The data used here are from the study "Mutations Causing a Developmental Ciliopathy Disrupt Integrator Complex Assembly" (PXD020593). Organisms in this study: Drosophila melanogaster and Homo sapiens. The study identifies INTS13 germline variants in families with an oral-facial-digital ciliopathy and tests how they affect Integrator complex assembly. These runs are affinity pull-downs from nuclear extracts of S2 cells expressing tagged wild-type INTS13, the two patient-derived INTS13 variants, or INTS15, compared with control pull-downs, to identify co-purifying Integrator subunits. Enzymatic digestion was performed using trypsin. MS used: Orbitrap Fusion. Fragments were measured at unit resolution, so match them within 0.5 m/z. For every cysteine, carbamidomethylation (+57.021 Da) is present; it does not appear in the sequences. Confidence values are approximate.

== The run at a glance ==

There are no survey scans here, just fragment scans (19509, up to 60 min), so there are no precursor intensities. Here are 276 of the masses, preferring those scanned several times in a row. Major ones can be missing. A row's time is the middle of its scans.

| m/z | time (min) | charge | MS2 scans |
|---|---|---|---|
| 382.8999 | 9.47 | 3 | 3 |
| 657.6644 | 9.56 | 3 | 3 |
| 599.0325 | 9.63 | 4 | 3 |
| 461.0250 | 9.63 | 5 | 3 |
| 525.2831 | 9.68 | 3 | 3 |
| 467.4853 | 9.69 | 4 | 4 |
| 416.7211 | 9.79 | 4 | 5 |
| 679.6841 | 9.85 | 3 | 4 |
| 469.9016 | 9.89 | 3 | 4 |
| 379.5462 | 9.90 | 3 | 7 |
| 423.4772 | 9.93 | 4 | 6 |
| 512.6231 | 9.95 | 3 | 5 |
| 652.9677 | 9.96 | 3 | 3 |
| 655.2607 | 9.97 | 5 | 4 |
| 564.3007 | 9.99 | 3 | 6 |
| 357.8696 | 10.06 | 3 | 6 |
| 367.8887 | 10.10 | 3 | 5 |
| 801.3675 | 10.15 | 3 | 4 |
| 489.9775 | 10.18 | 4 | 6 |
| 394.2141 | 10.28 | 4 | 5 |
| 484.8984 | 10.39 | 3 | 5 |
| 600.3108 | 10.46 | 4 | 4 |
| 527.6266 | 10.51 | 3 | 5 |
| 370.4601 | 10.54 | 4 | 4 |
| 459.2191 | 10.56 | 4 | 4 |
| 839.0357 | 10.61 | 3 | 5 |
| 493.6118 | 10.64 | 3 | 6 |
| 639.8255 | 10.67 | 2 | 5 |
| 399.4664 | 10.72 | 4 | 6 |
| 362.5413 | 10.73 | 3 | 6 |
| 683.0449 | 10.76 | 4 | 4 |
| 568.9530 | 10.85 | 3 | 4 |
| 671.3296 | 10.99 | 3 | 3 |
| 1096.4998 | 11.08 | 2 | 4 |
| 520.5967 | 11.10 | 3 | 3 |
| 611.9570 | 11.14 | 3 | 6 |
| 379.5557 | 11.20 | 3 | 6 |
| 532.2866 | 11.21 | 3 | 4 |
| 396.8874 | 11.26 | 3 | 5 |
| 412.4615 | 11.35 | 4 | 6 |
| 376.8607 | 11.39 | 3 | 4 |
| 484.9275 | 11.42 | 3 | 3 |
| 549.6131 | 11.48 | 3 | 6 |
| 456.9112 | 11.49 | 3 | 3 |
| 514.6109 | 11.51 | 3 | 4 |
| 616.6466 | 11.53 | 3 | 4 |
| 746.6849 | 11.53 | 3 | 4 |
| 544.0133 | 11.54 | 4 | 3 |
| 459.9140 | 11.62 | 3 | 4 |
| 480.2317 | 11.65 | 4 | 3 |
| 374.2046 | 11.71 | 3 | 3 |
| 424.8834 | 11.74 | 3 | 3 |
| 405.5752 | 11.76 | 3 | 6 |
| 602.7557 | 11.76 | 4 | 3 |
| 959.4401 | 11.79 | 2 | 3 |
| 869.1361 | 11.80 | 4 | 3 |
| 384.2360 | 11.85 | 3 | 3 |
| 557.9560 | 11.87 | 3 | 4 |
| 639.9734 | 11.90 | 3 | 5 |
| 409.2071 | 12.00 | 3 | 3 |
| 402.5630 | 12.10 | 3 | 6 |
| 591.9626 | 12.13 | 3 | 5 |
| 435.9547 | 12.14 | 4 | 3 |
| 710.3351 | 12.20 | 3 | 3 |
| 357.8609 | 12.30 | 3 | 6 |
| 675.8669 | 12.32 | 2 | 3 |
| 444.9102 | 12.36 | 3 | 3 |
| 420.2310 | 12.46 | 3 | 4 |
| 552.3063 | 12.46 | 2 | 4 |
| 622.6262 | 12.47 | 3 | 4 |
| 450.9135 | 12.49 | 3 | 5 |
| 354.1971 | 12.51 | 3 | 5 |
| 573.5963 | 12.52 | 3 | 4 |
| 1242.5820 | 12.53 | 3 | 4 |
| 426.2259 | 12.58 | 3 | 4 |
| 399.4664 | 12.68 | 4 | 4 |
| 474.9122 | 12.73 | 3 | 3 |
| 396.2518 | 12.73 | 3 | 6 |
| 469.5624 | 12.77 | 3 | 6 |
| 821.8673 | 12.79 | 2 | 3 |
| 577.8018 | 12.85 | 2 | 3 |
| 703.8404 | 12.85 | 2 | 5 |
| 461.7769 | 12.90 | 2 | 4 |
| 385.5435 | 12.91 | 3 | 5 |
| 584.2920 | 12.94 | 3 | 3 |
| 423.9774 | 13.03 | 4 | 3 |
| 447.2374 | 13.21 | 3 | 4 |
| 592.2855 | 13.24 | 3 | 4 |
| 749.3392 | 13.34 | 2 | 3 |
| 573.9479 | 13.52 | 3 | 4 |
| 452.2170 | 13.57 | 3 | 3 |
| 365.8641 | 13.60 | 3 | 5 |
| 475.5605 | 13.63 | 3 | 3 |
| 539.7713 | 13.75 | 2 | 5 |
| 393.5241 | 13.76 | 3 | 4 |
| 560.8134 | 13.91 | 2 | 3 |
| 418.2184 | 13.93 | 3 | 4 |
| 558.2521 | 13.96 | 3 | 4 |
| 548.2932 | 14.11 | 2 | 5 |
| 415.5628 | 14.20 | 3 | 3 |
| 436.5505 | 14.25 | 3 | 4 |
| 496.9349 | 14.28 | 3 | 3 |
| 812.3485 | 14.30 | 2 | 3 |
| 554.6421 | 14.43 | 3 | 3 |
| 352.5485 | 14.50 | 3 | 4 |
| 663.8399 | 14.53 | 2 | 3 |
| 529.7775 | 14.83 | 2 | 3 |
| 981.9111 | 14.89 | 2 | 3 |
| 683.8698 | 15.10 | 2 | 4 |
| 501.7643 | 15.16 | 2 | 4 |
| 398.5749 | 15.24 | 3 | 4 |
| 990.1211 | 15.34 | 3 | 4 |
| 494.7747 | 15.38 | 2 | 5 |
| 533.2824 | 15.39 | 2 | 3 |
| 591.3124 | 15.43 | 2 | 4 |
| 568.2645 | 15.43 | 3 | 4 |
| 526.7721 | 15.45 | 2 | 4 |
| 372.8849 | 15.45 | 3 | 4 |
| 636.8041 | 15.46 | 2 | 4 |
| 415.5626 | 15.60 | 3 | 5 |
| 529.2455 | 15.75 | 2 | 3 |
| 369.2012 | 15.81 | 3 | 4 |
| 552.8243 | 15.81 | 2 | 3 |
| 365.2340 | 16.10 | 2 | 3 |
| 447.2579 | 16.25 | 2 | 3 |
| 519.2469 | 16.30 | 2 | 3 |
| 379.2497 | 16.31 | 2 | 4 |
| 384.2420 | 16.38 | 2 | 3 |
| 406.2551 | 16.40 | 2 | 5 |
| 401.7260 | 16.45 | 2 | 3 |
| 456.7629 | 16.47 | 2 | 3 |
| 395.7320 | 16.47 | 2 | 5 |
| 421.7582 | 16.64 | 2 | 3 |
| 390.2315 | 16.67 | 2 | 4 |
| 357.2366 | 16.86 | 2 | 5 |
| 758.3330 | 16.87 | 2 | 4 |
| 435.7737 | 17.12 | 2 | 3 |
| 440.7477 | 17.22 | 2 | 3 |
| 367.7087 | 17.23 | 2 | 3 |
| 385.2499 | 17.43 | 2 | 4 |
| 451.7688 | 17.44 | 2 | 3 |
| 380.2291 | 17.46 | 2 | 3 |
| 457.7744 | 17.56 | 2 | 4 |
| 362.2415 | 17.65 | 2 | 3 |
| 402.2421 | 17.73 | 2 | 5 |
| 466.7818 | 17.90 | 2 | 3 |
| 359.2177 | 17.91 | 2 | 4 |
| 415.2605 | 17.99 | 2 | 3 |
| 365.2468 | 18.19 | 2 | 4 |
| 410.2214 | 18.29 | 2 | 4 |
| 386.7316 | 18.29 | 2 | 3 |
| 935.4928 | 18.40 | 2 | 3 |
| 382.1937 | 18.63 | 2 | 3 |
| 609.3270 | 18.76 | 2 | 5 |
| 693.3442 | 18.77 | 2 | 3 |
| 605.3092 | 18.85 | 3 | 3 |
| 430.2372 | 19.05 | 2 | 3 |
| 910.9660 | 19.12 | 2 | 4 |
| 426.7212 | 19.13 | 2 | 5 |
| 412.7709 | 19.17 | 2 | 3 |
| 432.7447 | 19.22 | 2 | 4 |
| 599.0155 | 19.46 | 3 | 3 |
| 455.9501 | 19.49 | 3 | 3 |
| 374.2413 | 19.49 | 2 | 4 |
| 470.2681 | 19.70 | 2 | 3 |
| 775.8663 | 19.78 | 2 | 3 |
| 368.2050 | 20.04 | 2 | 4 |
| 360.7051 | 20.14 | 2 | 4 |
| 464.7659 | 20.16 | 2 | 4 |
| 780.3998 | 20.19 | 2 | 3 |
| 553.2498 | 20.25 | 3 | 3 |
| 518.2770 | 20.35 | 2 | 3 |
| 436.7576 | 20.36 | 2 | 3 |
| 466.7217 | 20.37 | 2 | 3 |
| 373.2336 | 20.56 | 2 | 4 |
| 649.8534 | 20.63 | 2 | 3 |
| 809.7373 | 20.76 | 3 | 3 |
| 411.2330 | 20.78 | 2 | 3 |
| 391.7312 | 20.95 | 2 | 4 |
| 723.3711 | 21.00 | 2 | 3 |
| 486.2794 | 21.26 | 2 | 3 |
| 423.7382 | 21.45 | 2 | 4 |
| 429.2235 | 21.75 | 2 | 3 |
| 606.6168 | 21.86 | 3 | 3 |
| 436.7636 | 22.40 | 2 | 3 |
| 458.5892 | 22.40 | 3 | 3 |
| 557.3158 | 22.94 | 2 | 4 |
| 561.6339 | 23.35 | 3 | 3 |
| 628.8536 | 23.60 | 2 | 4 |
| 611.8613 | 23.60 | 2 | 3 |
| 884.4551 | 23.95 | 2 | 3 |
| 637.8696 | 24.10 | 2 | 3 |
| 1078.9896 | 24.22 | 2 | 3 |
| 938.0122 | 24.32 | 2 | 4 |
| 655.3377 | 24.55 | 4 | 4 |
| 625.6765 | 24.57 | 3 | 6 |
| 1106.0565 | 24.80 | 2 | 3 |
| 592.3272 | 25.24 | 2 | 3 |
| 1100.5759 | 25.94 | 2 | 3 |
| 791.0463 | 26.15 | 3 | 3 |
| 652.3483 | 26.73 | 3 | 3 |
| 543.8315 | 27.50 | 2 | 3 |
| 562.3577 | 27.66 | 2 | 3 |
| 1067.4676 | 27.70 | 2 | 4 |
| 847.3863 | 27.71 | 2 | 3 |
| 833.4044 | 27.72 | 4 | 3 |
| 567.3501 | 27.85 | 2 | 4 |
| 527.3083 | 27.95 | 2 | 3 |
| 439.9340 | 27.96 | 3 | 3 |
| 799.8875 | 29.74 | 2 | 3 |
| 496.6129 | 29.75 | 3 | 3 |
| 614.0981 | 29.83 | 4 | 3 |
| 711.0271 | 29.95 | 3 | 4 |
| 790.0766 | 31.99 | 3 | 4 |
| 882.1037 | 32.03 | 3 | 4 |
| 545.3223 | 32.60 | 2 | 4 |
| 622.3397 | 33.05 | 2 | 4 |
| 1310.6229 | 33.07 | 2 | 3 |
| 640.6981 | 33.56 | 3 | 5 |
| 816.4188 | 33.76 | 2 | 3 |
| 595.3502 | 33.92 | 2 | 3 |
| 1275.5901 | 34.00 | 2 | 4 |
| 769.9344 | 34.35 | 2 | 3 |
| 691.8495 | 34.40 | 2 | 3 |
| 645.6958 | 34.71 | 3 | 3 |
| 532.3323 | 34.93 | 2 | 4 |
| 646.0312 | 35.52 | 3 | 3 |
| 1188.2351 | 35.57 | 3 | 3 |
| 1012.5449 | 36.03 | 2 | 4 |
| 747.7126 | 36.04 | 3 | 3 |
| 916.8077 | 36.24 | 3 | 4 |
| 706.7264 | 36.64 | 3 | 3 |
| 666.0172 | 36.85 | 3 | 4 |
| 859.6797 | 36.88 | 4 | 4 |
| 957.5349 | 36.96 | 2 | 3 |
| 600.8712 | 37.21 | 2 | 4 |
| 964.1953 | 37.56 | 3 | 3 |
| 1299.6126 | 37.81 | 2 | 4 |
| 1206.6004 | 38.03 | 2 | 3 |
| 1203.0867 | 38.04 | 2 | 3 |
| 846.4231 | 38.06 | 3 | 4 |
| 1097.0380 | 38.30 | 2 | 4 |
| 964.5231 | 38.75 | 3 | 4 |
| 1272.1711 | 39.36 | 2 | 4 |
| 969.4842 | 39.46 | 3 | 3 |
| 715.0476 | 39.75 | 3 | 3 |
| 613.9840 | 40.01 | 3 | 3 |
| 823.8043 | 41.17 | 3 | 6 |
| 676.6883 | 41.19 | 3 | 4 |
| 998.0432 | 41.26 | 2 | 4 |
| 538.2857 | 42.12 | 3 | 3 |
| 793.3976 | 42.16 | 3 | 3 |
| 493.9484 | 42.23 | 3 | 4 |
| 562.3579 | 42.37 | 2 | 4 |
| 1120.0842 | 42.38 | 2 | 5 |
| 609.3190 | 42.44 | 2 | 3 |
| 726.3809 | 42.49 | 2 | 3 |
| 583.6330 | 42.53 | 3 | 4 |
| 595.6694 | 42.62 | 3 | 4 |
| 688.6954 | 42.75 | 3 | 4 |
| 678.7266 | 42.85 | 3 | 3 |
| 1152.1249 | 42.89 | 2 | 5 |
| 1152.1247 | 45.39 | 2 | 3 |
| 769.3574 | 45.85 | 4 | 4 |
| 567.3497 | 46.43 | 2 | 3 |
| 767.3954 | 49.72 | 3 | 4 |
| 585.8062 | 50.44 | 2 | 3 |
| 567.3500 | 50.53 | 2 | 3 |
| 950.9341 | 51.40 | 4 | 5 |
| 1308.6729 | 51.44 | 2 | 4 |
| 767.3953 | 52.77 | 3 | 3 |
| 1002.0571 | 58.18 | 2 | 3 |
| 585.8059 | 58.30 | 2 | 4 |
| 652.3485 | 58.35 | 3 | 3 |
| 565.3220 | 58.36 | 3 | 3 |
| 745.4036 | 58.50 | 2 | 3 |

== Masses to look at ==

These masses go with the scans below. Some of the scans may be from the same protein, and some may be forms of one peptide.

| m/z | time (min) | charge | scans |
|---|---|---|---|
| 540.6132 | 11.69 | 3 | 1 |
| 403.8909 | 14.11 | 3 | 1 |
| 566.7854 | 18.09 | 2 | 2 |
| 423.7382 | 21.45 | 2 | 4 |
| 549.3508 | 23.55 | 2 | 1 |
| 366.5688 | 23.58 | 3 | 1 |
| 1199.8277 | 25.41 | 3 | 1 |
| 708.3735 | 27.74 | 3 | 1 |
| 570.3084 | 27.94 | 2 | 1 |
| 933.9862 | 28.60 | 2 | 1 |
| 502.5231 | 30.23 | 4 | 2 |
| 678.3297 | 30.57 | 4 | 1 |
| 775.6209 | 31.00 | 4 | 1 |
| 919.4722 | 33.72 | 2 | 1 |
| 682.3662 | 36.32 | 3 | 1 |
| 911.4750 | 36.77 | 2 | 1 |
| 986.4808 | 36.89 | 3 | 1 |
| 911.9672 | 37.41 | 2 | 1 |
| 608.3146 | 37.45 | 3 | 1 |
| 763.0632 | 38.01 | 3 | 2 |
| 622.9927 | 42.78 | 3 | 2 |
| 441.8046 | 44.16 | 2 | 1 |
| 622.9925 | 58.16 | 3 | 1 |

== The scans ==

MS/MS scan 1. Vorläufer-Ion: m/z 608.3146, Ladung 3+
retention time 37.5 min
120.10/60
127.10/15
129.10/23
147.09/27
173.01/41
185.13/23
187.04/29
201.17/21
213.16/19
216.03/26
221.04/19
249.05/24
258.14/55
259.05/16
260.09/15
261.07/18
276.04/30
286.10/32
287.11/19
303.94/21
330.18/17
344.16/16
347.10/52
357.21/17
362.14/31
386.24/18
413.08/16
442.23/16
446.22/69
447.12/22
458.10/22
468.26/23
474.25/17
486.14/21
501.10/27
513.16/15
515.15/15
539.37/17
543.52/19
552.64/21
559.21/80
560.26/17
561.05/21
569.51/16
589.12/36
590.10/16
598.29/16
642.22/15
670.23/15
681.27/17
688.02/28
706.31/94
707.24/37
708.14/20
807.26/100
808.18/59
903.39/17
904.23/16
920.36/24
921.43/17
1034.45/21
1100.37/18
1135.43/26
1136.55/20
Fragment annotation:
120.10,immonium F
147.09,y1
173.01,b2
276.04,y2
303.94,b3
347.10,y3
386.24,b8-18^2
446.22,y4
447.12,y4+i
458.10,b5-18
559.21,y5
560.26,y5+i
589.12,b6
590.10,b6+i
670.23,b7-18
688.02,b7
706.31,y6
707.24,y6+i
807.26,y7
808.18,y7+i
903.39,b9 or y8-17
920.36,y8
921.43,y8+i
1034.45,y9
1135.43,y10
1136.55,y10+i
Possible peptides:
1. DGMN(deam)GIVTNLTFLVAEK (0.90)

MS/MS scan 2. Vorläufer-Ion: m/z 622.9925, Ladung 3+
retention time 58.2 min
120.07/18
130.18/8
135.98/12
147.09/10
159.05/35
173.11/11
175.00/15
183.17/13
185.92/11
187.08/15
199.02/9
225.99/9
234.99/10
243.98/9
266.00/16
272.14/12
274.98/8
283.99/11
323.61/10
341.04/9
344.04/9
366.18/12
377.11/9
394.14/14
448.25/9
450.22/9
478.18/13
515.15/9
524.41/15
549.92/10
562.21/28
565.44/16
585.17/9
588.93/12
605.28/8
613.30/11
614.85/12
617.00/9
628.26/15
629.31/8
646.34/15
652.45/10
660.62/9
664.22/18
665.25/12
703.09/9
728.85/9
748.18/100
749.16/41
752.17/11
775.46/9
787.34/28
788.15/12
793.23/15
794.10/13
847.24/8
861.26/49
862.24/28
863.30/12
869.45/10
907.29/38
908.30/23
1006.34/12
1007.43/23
Fragment annotation:
159.05,immonium W
175.00,y1
183.17,b3^2
266.00,b2
448.25,y3
478.18,b4
562.21,y4
617.00,prec-18^3
664.22,b6
748.18,y5
749.16,y5+i
793.23,b7
861.26,y6
862.24,y6+i
907.29,b8
908.30,b8+i
1006.34,b9
Possible peptides:
1. HQVLSVENVIWNCLR (0.99)

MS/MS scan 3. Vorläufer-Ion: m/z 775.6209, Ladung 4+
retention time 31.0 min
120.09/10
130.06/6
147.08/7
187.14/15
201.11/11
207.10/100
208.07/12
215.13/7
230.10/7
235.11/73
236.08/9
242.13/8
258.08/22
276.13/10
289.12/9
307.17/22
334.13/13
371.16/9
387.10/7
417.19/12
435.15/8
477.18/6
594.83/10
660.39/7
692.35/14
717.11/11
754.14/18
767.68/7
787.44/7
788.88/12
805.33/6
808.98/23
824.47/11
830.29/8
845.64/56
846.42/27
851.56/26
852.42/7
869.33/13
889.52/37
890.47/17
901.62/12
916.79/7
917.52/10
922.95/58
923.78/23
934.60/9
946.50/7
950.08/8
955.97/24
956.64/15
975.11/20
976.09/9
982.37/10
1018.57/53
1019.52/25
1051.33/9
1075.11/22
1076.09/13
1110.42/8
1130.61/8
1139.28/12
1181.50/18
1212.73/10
Fragment annotation:
120.09,immonium F
130.06,y1-17
147.08,y1
207.10,a2
235.11,b2
289.12,y2-18
307.17,y2
334.13,b3
417.19,b4-18
435.15,b4
477.18,y4
594.83,y10^2
660.39,y11^2
692.35,y6
717.11,y19^3
787.44,y7-18
788.88,y13^2
808.98,y21^3
851.56,y22^3
889.52,y23^3 or y15^2
922.95,y24^3
946.50,y16^2
956.64,b17^2
975.11,y17^2
1018.57,y18^2
1051.33,y9
1075.11,y19^2
1139.28,y20^2 or b20-18^2
1212.73,y21^2
Possible peptides:
1. SFVTLQM(ox)QISGLSDKEMHDMLSQAVCK (0.99)

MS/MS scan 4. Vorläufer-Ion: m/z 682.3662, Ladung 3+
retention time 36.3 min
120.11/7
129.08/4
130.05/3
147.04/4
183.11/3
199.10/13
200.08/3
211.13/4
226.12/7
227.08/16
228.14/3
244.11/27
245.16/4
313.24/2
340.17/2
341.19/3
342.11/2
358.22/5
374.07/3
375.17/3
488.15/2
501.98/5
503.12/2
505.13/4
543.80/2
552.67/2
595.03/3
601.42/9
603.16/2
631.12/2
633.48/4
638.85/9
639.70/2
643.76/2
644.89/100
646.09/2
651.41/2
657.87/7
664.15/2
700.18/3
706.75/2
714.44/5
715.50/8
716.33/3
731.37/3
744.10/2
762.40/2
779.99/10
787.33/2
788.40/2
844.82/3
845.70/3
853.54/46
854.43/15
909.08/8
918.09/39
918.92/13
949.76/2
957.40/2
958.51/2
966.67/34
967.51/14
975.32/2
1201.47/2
Fragment annotation:
120.11,immonium F
129.08,y1-18
147.04,y1
183.11,a2
211.13,b2
226.12,y2-18
227.08,y2-17
244.11,y2
341.19,y3-17
358.22,y3
501.98,y8^2
505.13,y4
595.03,y9^2
601.42,y5-17
638.85,y15-18^3
644.89,y15^3
651.41,y10^2
657.87,b10^2
715.50,y11^2
731.37,y6
779.99,y12^2
853.54,y13^2
909.08,y14-18^2
918.09,y14^2
966.67,y15^2
Possible peptides:
1. IPEFEQLWRDILFNPK (0.99)

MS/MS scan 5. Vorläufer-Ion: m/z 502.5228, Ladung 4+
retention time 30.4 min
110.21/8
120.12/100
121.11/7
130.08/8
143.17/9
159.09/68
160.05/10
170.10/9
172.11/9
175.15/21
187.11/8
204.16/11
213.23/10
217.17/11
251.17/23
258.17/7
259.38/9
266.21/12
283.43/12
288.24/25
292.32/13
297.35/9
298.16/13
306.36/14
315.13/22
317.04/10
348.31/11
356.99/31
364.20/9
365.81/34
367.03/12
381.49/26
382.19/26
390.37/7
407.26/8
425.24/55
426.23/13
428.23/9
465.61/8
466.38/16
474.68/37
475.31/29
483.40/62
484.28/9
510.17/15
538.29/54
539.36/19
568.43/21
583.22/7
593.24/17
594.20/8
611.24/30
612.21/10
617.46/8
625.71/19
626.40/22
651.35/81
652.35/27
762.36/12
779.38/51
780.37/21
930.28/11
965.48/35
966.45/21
Fragment annotation:
120.12,immonium F
159.09,immonium W
175.15,y1
213.23,y3^2
217.17,a2
288.24,y2
306.36,b5^2
364.20,b3-18
382.19,b3
390.37,y6^2
407.26,y3-18
425.24,y3
426.23,y3+i
483.40,y7^2
510.17,b4
538.29,y4
539.36,y4+i
568.43,y9^2
583.22,a5
593.24,b5-18
611.24,b5
612.21,b5+i
651.35,y5
652.35,y5+i
779.38,y6
780.37,y6+i
965.48,y7
966.45,y7+i
Possible peptides:
1. MLHQTFNGIWQLLHIR (0.99)

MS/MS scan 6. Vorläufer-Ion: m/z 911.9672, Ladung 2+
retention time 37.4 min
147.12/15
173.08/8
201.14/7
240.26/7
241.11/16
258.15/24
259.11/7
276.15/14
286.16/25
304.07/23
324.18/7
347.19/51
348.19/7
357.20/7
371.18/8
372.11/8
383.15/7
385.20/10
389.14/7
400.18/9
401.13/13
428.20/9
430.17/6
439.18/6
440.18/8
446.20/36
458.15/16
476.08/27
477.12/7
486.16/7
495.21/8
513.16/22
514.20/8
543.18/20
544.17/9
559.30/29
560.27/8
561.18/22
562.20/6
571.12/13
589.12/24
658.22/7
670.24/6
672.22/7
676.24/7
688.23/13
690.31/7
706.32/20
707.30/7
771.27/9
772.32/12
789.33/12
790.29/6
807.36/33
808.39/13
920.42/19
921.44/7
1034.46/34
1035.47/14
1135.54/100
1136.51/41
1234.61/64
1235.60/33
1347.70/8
The same neutral mass as scan 1, at another charge and at about the same time. Shared peaks include scan 1's y3, y4, y5, y6, y7, y8, y9 and y10.
Fragment annotation:
147.12,y1
173.08,b2
258.15,y2-18
276.15,y2
286.16,b3-18
304.07,b3
347.19,y3
401.13,b4-18
428.20,y4-18
446.20,y4
458.15,b5-18
476.08,b5
477.12,b5+i
559.30,y5
560.27,y5+i
561.18,a6
571.12,b6-18
589.12,b6
670.24,b7-18
688.23,b7
706.32,y6
707.30,y6+i
771.27,b8-18
772.32,b8-17
789.33,b8 or y7-18
807.36,y7
808.39,y7+i
920.42,y8
921.44,y8+i
1034.46,y9
1035.47,y9+i
1135.54,y10
1136.51,y10+i
1234.61,y11
1235.60,y11+i
1347.70,y12
Possible peptides:
1. DGMN(deam)GIVTNLTFLVAEK (0.95)

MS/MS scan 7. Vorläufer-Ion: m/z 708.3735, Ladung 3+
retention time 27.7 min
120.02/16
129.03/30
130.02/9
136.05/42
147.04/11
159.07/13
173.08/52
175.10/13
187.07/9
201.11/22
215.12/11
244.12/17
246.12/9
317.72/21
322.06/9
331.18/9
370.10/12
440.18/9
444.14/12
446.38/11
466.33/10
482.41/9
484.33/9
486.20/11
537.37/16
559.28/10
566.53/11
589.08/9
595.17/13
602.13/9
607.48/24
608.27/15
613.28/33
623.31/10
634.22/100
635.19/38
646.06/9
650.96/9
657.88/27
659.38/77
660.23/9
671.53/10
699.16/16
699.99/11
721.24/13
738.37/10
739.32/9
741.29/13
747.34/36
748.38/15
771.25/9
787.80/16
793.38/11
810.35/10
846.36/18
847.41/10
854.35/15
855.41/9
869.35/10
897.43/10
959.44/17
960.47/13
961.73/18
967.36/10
Fragment annotation:
136.05,immonium Y
173.08,a2
175.10,y1
201.11,b2
440.18,y3
444.14,b4
634.22,y5
635.19,y5+i
721.24,b6
747.34,y6
748.38,y6+i
846.36,y7
847.41,y7+i
897.43,y15^2
959.44,y8
960.47,y8+i
Possible peptides:
1. SLENYNVACILVLPPHQR (0.99)

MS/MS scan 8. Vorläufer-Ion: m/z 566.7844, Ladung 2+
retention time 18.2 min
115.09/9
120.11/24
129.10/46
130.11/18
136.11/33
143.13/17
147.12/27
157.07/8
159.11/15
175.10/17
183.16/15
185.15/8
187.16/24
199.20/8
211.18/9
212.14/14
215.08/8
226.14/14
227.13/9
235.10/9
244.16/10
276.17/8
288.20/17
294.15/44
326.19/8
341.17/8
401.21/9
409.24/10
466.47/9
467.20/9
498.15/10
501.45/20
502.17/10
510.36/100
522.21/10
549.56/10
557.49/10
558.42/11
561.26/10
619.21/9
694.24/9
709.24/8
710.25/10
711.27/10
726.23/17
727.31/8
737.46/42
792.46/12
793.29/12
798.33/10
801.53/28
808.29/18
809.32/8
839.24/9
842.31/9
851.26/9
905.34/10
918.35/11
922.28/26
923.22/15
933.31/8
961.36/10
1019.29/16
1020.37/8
Fragment annotation:
120.11,immonium F
129.10,y1-18
147.12,y1
183.16,a2
211.18,b2
276.17,y2-18
294.15,y2
409.24,y3
510.36,y9^2
522.21,y4
619.21,y5-18
694.24,y6
808.29,y7
809.32,y7+i
839.24,b8
905.34,y8-17
922.28,y8
923.22,y8+i
1019.29,y9
1020.37,y9+i
Possible peptides:
1. IPNNGDLDFK (0.99)

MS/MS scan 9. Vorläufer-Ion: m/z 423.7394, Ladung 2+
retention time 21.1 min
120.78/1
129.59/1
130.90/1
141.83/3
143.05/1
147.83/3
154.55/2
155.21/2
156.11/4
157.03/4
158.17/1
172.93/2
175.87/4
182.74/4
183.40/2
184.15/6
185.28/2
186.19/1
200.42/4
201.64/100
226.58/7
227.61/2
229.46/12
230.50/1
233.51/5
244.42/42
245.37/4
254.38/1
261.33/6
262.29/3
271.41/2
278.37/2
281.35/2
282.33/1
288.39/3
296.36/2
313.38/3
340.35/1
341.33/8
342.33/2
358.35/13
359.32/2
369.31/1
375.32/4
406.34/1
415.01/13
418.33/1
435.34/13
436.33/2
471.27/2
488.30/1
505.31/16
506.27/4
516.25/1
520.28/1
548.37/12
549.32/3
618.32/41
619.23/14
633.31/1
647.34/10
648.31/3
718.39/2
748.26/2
Compared with scan 4, this peptide measures about 1198.61 Da lighter. The peaks in common include that scan's y2, y3 and y4.
Fragment annotation:
229.46,b2
244.42,y2
341.33,y3-17
358.35,y3
359.32,y3+i
415.01,prec-18^2
505.31,y4
506.27,y4+i
618.32,y5
619.23,y5+i
Possible peptides:
1. DILFNPK (0.95)

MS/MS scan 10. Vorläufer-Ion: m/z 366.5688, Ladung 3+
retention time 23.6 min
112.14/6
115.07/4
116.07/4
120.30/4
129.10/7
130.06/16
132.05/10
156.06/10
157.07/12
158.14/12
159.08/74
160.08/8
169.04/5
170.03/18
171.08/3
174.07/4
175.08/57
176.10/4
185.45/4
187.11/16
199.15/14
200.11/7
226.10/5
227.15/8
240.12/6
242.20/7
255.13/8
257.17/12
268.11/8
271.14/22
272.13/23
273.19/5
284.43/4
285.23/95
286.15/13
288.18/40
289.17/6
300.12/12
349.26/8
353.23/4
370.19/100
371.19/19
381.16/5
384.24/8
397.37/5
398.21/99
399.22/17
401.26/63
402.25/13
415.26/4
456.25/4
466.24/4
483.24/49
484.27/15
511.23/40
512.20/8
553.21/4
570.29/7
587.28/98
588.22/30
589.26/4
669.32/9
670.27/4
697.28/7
Fragment annotation:
129.10,a1
157.07,y1-18
159.08,immonium W
175.08,y1
257.17,a2
268.11,b2-17
271.14,y2-17
285.23,b2
288.18,y2
349.26,b5^2
370.19,a3
381.16,b3-17
384.24,y3-17
398.21,b3
399.22,b3+i
401.26,y3
402.25,y3+i
511.23,b4
512.20,b4+i
587.28,y4
588.22,y4+i
Possible peptides:
1. RQLIWLLR (0.99)

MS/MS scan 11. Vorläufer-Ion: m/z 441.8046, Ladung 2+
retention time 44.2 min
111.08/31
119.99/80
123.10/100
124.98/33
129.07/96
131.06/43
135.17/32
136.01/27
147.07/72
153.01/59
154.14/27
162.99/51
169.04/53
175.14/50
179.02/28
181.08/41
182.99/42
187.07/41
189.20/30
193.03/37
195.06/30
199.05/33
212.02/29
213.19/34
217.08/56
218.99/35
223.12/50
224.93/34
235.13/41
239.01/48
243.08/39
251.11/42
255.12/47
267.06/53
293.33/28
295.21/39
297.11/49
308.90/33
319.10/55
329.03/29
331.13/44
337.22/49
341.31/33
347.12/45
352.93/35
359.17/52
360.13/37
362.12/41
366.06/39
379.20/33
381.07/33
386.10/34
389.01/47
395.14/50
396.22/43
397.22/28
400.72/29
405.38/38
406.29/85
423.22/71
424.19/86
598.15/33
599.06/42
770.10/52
Fragment annotation:
147.07,y1
199.05,a2
329.03,y6^2 or y3-18
347.12,y3
Possible peptides:
1. IIPLVISK (0.25)

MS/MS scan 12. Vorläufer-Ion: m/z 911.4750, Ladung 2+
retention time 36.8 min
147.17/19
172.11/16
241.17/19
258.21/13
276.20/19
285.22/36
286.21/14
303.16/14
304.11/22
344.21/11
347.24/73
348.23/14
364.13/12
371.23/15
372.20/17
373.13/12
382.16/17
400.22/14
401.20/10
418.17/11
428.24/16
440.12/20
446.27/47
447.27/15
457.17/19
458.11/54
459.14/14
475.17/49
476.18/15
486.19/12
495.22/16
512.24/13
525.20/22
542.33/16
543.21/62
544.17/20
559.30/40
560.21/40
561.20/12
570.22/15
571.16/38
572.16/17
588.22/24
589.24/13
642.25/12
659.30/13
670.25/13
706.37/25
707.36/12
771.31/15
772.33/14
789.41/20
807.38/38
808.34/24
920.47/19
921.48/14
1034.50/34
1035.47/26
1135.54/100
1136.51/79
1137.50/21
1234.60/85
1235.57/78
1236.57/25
Compared with scan 6, this peptide measures about 0.98 Da lighter. Recurring here: that scan's y4, y5, y6, y7, y8, y9, y10 and y11.
Fragment annotation:
147.17,y1
276.20,y2
304.11,b3
347.24,y3
400.22,b4-18
418.17,b4
428.24,y4-18
446.27,y4
447.27,y4+i
457.17,b5-18
458.11,b5-17
459.14,b5-17+i
475.17,b5
476.18,b5+i
542.33,y5-17
559.30,y5
570.22,b6-18
571.16,b6-17
572.16,b6-17+i
588.22,b6
659.30,a7
670.25,b7-17
706.37,y6
707.36,y6+i
771.31,b8-17
789.41,y7-18
807.38,y7
808.34,y7+i
920.47,y8
921.48,y8+i
1034.50,y9
1035.47,y9+i
1135.54,y10
1136.51,y10+i
1234.60,y11
1235.57,y11+i
Possible peptides:
1. DGMNGIVTNLTFLVAEK (0.99)

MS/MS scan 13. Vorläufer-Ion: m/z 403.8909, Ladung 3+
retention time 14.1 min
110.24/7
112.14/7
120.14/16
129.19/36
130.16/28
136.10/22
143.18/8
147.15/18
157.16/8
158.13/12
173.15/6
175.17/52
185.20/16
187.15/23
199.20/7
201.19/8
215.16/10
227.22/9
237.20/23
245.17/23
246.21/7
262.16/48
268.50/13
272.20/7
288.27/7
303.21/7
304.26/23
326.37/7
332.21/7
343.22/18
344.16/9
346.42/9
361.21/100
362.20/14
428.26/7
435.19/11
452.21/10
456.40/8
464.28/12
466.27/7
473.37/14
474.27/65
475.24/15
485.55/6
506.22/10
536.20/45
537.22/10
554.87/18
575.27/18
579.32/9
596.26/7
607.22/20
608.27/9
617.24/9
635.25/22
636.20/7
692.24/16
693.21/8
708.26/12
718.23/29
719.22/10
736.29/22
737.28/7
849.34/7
Fragment annotation:
136.10,immonium Y
175.17,y1
262.16,y2
268.50,b4^2
288.27,y5^2
343.22,y3-18
361.21,y3
362.20,y3+i
473.37,y8^2
474.27,y4
475.24,y4+i
536.20,b4
537.22,b4+i
554.87,y9^2
575.27,y5
617.24,b5-18
635.25,b5
636.20,b5+i
736.29,b6
737.28,b6+i
849.34,b7
Possible peptides:
1. TYRDVTLVSR (0.99)

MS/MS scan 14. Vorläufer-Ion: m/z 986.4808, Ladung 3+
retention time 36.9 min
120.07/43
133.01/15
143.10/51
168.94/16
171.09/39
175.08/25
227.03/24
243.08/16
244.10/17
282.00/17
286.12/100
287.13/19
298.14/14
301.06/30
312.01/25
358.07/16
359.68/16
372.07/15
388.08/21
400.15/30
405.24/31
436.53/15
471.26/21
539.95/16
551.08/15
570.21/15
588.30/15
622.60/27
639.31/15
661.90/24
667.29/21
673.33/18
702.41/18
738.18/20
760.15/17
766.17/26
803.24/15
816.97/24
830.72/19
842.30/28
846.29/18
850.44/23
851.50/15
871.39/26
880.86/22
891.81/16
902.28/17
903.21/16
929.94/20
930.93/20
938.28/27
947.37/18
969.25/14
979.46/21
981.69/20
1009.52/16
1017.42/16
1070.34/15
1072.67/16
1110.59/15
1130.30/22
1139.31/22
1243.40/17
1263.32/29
Fragment annotation:
120.07,immonium F
143.10,a2
171.09,b2
175.08,y1
286.12,b3
301.06,b6^2
312.01,y2
405.24,a4
570.21,y4-18
588.30,y4
702.41,y11^2
760.15,y12^2
803.24,y6
880.86,y14^2
902.28,y7
929.94,y15^2 or y23^3
979.46,y16^2
1017.42,y8
1072.67,y17^2
1243.40,y10
1263.32,y21^2
Possible peptides:
1. GLDFPAVNWVVQLDCPEDVSQYIHR (0.99)

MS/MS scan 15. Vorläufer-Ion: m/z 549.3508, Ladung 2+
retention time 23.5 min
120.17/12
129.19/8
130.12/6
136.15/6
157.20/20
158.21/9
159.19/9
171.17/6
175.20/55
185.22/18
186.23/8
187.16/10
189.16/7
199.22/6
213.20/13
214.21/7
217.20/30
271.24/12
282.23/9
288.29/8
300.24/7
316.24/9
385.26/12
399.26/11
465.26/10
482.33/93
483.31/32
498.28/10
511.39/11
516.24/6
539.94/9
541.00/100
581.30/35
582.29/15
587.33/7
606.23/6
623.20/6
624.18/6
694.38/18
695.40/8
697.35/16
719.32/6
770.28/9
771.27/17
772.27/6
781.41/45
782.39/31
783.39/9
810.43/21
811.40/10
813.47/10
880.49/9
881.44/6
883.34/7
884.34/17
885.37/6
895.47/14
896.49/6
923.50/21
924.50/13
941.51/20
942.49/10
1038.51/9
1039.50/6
The same neutral mass as scan 10, at another charge and at about the same time. Shared peaks include scan 10's b4, y1, y2 and y4.
Fragment annotation:
129.19,a1
175.20,y1
288.29,y2
511.39,b4
587.33,y4
697.35,b5
810.43,b6
811.40,b6+i
813.47,y6
923.50,b7
941.51,y7
942.49,y7+i
Possible peptides:
1. RQLIWLLR (0.99)

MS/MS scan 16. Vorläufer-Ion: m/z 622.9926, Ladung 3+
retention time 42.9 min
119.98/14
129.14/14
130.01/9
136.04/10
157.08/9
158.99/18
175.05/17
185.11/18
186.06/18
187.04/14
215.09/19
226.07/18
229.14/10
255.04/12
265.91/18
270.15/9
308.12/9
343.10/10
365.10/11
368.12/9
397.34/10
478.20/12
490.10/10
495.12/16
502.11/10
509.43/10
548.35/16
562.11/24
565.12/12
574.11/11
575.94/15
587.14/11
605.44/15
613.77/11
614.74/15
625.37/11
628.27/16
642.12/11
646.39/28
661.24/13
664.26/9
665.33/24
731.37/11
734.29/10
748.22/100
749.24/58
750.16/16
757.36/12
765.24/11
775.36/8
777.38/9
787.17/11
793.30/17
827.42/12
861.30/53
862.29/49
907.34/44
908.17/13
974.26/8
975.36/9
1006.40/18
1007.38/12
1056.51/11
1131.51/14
Same precursor as scan 2, but 15 min earlier. Recurring here: that scan's b6, b7, b8, b9, y1, y4, y5 and y6.
Fragment annotation:
158.99,immonium W
175.05,y1
265.91,b2
365.10,b3
397.34,b7^2
478.20,b4
562.11,y4
565.12,b5
664.26,b6
748.22,y5
749.24,y5+i
793.30,b7
861.30,y6
907.34,b8
908.17,b8+i
1006.40,b9
1007.38,b9+i
Possible peptides:
1. HQVLSVENVIWNCLR (0.99)

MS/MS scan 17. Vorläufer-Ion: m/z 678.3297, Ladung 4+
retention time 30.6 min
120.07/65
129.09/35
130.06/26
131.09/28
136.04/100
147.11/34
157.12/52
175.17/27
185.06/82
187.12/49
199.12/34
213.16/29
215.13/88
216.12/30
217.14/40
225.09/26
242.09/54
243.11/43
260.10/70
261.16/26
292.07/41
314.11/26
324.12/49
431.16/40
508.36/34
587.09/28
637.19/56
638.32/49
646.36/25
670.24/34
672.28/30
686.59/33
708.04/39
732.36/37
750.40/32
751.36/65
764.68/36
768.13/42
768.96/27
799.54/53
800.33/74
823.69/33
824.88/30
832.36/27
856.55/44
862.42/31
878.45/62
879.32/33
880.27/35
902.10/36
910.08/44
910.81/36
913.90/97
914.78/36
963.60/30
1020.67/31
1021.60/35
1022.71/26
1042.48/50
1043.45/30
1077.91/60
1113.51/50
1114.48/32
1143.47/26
Fragment annotation:
129.09,y1-18
131.09,y2^2
136.04,immonium Y
147.11,y1
157.12,a2
185.06,b2
260.10,y2
670.24,b11^2 or b6
832.36,y14^2
913.90,y15^2
963.60,y16^2
1077.91,y18^2
1143.47,y19^2
Possible peptides:
1. LAIQMLDVYQYMHSN(deam)GYVHADLK (0.80)

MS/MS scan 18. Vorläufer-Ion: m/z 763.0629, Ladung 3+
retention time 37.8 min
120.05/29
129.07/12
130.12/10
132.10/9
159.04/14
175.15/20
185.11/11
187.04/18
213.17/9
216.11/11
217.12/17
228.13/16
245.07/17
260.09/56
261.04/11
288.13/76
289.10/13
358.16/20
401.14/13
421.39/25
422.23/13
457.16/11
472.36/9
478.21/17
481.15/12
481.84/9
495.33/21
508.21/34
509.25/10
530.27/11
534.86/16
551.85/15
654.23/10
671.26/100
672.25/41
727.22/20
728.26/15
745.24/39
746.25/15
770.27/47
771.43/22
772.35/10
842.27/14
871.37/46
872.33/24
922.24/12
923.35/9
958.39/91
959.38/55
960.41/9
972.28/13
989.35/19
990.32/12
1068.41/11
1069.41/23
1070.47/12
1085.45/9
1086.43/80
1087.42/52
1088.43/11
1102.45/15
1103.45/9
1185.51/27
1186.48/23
Fragment annotation:
120.05,immonium F
159.04,immonium W
175.15,y1
260.09,a2
288.13,b2
401.14,b3
508.21,y4
509.25,y4+i
530.27,b4
534.86,y9-18^2
551.85,b9^2
654.23,y5-17
671.26,y5
672.25,y5+i
727.22,b6-18
745.24,b6
746.25,b6+i
770.27,y6
771.43,y6+i
842.27,b7
871.37,y7
872.33,y7+i
958.39,y8
959.38,y8+i
989.35,b8
990.32,b8+i
1068.41,y9-18
1069.41,y9-17
1070.47,y9-17+i
1086.43,y9
1087.42,y9+i
1102.45,b9
1103.45,b9+i
1185.51,y10
1186.48,y10+i
Possible peptides:
1. TWLETNPFLVQSTVYSFVR (0.99)

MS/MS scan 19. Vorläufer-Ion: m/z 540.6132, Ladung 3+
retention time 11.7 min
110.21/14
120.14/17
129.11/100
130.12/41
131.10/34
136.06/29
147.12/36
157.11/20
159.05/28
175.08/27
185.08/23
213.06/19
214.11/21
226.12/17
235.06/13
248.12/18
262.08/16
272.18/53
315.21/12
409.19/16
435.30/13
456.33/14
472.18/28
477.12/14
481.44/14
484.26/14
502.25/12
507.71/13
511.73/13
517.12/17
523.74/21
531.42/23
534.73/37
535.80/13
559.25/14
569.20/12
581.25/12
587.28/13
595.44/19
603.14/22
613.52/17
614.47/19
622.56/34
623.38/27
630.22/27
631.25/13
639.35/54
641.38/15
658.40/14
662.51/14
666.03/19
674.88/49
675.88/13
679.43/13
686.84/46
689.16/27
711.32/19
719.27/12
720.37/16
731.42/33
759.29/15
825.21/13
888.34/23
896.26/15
Fragment annotation:
159.05,b2
175.08,y1
272.18,b3
472.18,y4
517.12,b6
531.42,b11^2
534.73,prec-18^3
559.25,y5
630.22,y6
631.25,y6+i
639.35,y12^2
674.88,y13^2
731.42,y14^2
759.29,y7
888.34,y8
Possible peptides:
1. SALASSSKEEASPVTR (0.99)

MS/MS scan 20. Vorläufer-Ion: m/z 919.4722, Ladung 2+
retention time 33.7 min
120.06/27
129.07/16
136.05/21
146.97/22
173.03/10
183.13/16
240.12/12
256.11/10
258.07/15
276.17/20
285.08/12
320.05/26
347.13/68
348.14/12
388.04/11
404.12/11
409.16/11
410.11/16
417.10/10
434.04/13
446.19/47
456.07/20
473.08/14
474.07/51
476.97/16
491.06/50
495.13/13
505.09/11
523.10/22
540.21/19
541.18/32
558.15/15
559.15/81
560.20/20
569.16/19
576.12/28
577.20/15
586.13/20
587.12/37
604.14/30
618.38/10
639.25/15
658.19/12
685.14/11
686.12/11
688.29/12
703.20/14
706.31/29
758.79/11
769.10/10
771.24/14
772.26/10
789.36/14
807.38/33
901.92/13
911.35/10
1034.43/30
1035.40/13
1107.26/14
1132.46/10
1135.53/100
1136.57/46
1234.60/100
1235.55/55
Compared with scan 12, the neutral mass is about 15.99 Da heavier. Recurring here: that scan's y3, y4, y5, y6, y7, y9, y10 and y11. Moved by the same mass: scan 12's b3 to 320.05, b4 to 434.04, b5 to 491.06, b6 to 604.14.
Fragment annotation:
120.06,immonium F
129.07,y1-18
146.97,y1
173.03,b2
258.07,y2-18
276.17,y2
320.05,b3
347.13,y3
417.10,b4-17
434.04,b4
446.19,y4
473.08,b5-18
474.07,b5-17
491.06,b5
559.15,y5
560.20,y5+i
576.12,a6
586.13,b6-18
587.12,b6-17
604.14,b6
685.14,b7-18
686.12,b7-17
688.29,y6-18
703.20,b7
706.31,y6
789.36,y7-18
807.38,y7
1034.43,y9
1035.40,y9+i
1132.46,b11
1135.53,y10
1136.57,y10+i
1234.60,y11
1235.55,y11+i
Possible peptides:
1. DGM(ox)NGIVTNLTFLVAEK (0.99)

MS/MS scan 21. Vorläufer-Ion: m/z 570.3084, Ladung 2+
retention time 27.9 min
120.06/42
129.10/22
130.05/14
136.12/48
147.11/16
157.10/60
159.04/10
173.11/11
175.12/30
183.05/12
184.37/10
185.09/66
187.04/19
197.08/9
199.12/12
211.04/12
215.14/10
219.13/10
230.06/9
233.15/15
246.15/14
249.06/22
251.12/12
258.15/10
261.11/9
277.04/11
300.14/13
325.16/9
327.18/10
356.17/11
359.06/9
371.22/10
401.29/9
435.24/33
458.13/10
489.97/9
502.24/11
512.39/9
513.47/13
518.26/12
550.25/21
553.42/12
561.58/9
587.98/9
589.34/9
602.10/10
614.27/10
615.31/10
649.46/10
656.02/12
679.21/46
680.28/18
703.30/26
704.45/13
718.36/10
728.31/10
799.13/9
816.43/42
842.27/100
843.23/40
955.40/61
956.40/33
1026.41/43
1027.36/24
Fragment annotation:
120.06,immonium F
136.12,immonium Y
157.10,a2
175.12,y1
185.09,b2
435.24,y3
550.25,y4
679.21,y5
680.28,y5+i
842.27,y6
843.23,y6+i
955.40,y7
956.40,y7+i
1026.41,y8
1027.36,y8+i
Possible peptides:
1. IAIYEDFLR (0.99)

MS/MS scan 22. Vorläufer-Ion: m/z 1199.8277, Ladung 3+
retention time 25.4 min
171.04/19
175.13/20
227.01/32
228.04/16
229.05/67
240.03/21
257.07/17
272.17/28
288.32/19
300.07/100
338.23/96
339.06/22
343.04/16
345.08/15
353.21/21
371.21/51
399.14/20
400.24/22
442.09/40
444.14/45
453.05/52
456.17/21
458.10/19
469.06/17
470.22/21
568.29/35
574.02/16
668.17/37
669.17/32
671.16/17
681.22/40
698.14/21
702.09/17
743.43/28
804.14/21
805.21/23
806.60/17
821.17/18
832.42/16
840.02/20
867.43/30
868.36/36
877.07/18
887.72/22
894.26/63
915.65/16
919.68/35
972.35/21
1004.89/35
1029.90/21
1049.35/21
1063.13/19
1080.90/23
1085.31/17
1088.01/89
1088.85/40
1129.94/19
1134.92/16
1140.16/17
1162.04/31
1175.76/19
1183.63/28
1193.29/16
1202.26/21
Fragment annotation:
175.13,y1
229.05,b2
272.17,a3
300.07,b3
338.23,y2
399.14,b4
453.05,y3
456.17,b5
568.29,y4
743.43,b8
867.43,y14^2
919.68,y7 or y23^3
1088.01,y18^2
Possible peptides:
1. LDAVGDGDVEPEPEPDNDPELDNMDDHVDDYR (0.90)

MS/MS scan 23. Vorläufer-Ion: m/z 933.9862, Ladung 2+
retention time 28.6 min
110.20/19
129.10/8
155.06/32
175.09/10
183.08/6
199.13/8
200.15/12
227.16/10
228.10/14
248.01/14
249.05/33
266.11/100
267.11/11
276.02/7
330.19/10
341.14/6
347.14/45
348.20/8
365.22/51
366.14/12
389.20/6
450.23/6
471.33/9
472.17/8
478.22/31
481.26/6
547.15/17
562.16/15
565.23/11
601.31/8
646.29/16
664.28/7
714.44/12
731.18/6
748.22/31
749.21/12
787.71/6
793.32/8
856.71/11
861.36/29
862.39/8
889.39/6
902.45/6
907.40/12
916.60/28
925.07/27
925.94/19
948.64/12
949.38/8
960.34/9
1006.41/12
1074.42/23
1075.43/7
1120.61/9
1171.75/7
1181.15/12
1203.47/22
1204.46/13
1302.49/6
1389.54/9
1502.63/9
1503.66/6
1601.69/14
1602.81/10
Same neutral mass as scan 16, in a different charge state, but 14 min earlier. The peaks in common include that scan's b6, b7, b8, b9, y1, y4, y5 and y6.
Fragment annotation:
175.09,y1
248.01,b2-18
249.05,b2-17
266.11,b2
347.14,b3-18
365.22,b3
366.14,b3+i
450.23,a4
478.22,b4
547.15,b5-18
562.16,y4
565.23,b5
646.29,b6-18
664.28,b6
731.18,y5-17
748.22,y5
749.21,y5+i
793.32,b7
861.36,y6
862.39,y6+i
889.39,b8-18
907.40,b8
925.07,prec-18^2
960.34,y7
1006.41,b9
1074.42,y8
1075.43,y8+i
1203.47,y9
1204.46,y9+i
1302.49,y10
1389.54,y11
1502.63,y12
1503.66,y12+i
1601.69,y13
1602.81,y13+i
Possible peptides:
1. HQVLSVENVIWNCLR (0.99)

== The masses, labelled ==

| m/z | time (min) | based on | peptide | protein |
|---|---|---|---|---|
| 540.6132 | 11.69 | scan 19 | SALASSSKEEASPVTR | ball |
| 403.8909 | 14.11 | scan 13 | TYRDVTLVSR | IntS3 |
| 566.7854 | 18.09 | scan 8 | IPNNGDLDFK | ball |
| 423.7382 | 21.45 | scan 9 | DILFNPK | IntS3 |
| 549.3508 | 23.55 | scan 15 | RQLIWLLR | IntS3 |
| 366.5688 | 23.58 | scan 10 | RQLIWLLR | IntS3 |
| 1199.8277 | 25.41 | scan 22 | LDAVGDGDVEPEPEPDNDPELDNMDDHVDDYR | Uncharacterized protein, isoform F (Q9VYJ6) |
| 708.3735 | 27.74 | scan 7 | SLENYNVACILVLPPHQR | mof |
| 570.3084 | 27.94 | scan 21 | IAIYEDFLR | ATP-dependent RNA helicase (Q9VX34) |
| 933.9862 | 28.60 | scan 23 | HQVLSVENVIWNCLR | IntS3 |
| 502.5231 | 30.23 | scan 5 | MLHQTFNGIWQLLHIR | IntS3 |
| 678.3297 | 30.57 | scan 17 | LAIQMLDVYQYMHSN(deam)GYVHADLK (uncertain) | ball, if the peptide is right |
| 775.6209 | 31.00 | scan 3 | SFVTLQM(ox)QISGLSDKEMHDMLSQAVCK | IntS3 |
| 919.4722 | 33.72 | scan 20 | DGM(ox)NGIVTNLTFLVAEK | IntS3 |
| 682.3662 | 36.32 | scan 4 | IPEFEQLWRDILFNPK | IntS3 |
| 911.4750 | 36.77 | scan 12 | DGMNGIVTNLTFLVAEK | IntS3 |
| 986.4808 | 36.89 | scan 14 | GLDFPAVNWVVQLDCPEDVSQYIHR | ATP-dependent RNA helicase (Q9VX34) |
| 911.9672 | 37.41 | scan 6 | DGMN(deam)GIVTNLTFLVAEK | IntS3 |
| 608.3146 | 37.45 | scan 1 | DGMN(deam)GIVTNLTFLVAEK | IntS3 |
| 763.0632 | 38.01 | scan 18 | TWLETNPFLVQSTVYSFVR | IntS3 |
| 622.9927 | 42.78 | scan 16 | HQVLSVENVIWNCLR | IntS3 |
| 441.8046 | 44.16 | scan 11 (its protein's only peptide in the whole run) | IIPLVISK (only a guess) | AOX4, if the peptide is right (rests on one peptide) |
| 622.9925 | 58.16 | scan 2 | HQVLSVENVIWNCLR | IntS3 |

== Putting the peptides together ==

- Scans 1, 2, 3, 4, 5, 6, 9, 10, 12, 13, 15, 16, 18, 20 and 23: 9 peptides of Integrator complex subunit 3 (IntS3, Q7PLS8, Drosophila melanogaster). These scans cover residues 34-60, 85-111, 121-128, 133-147, 174-192 and 241-272 of its 1068 residues.
- Scans 8 and 19: 2 peptides of Nucleosomal histone kinase 1 (ball, Q7KRY6, Drosophila melanogaster). These scans cover residues 337-346 and 553-568 of its 599 residues. Scan 17 may belong here too.
- Scans 14 and 21: 2 peptides of ATP-dependent RNA helicase (cg5800, Q9VX34, Drosophila melanogaster). These scans cover residues 374-382 and 397-421 of its 826 residues.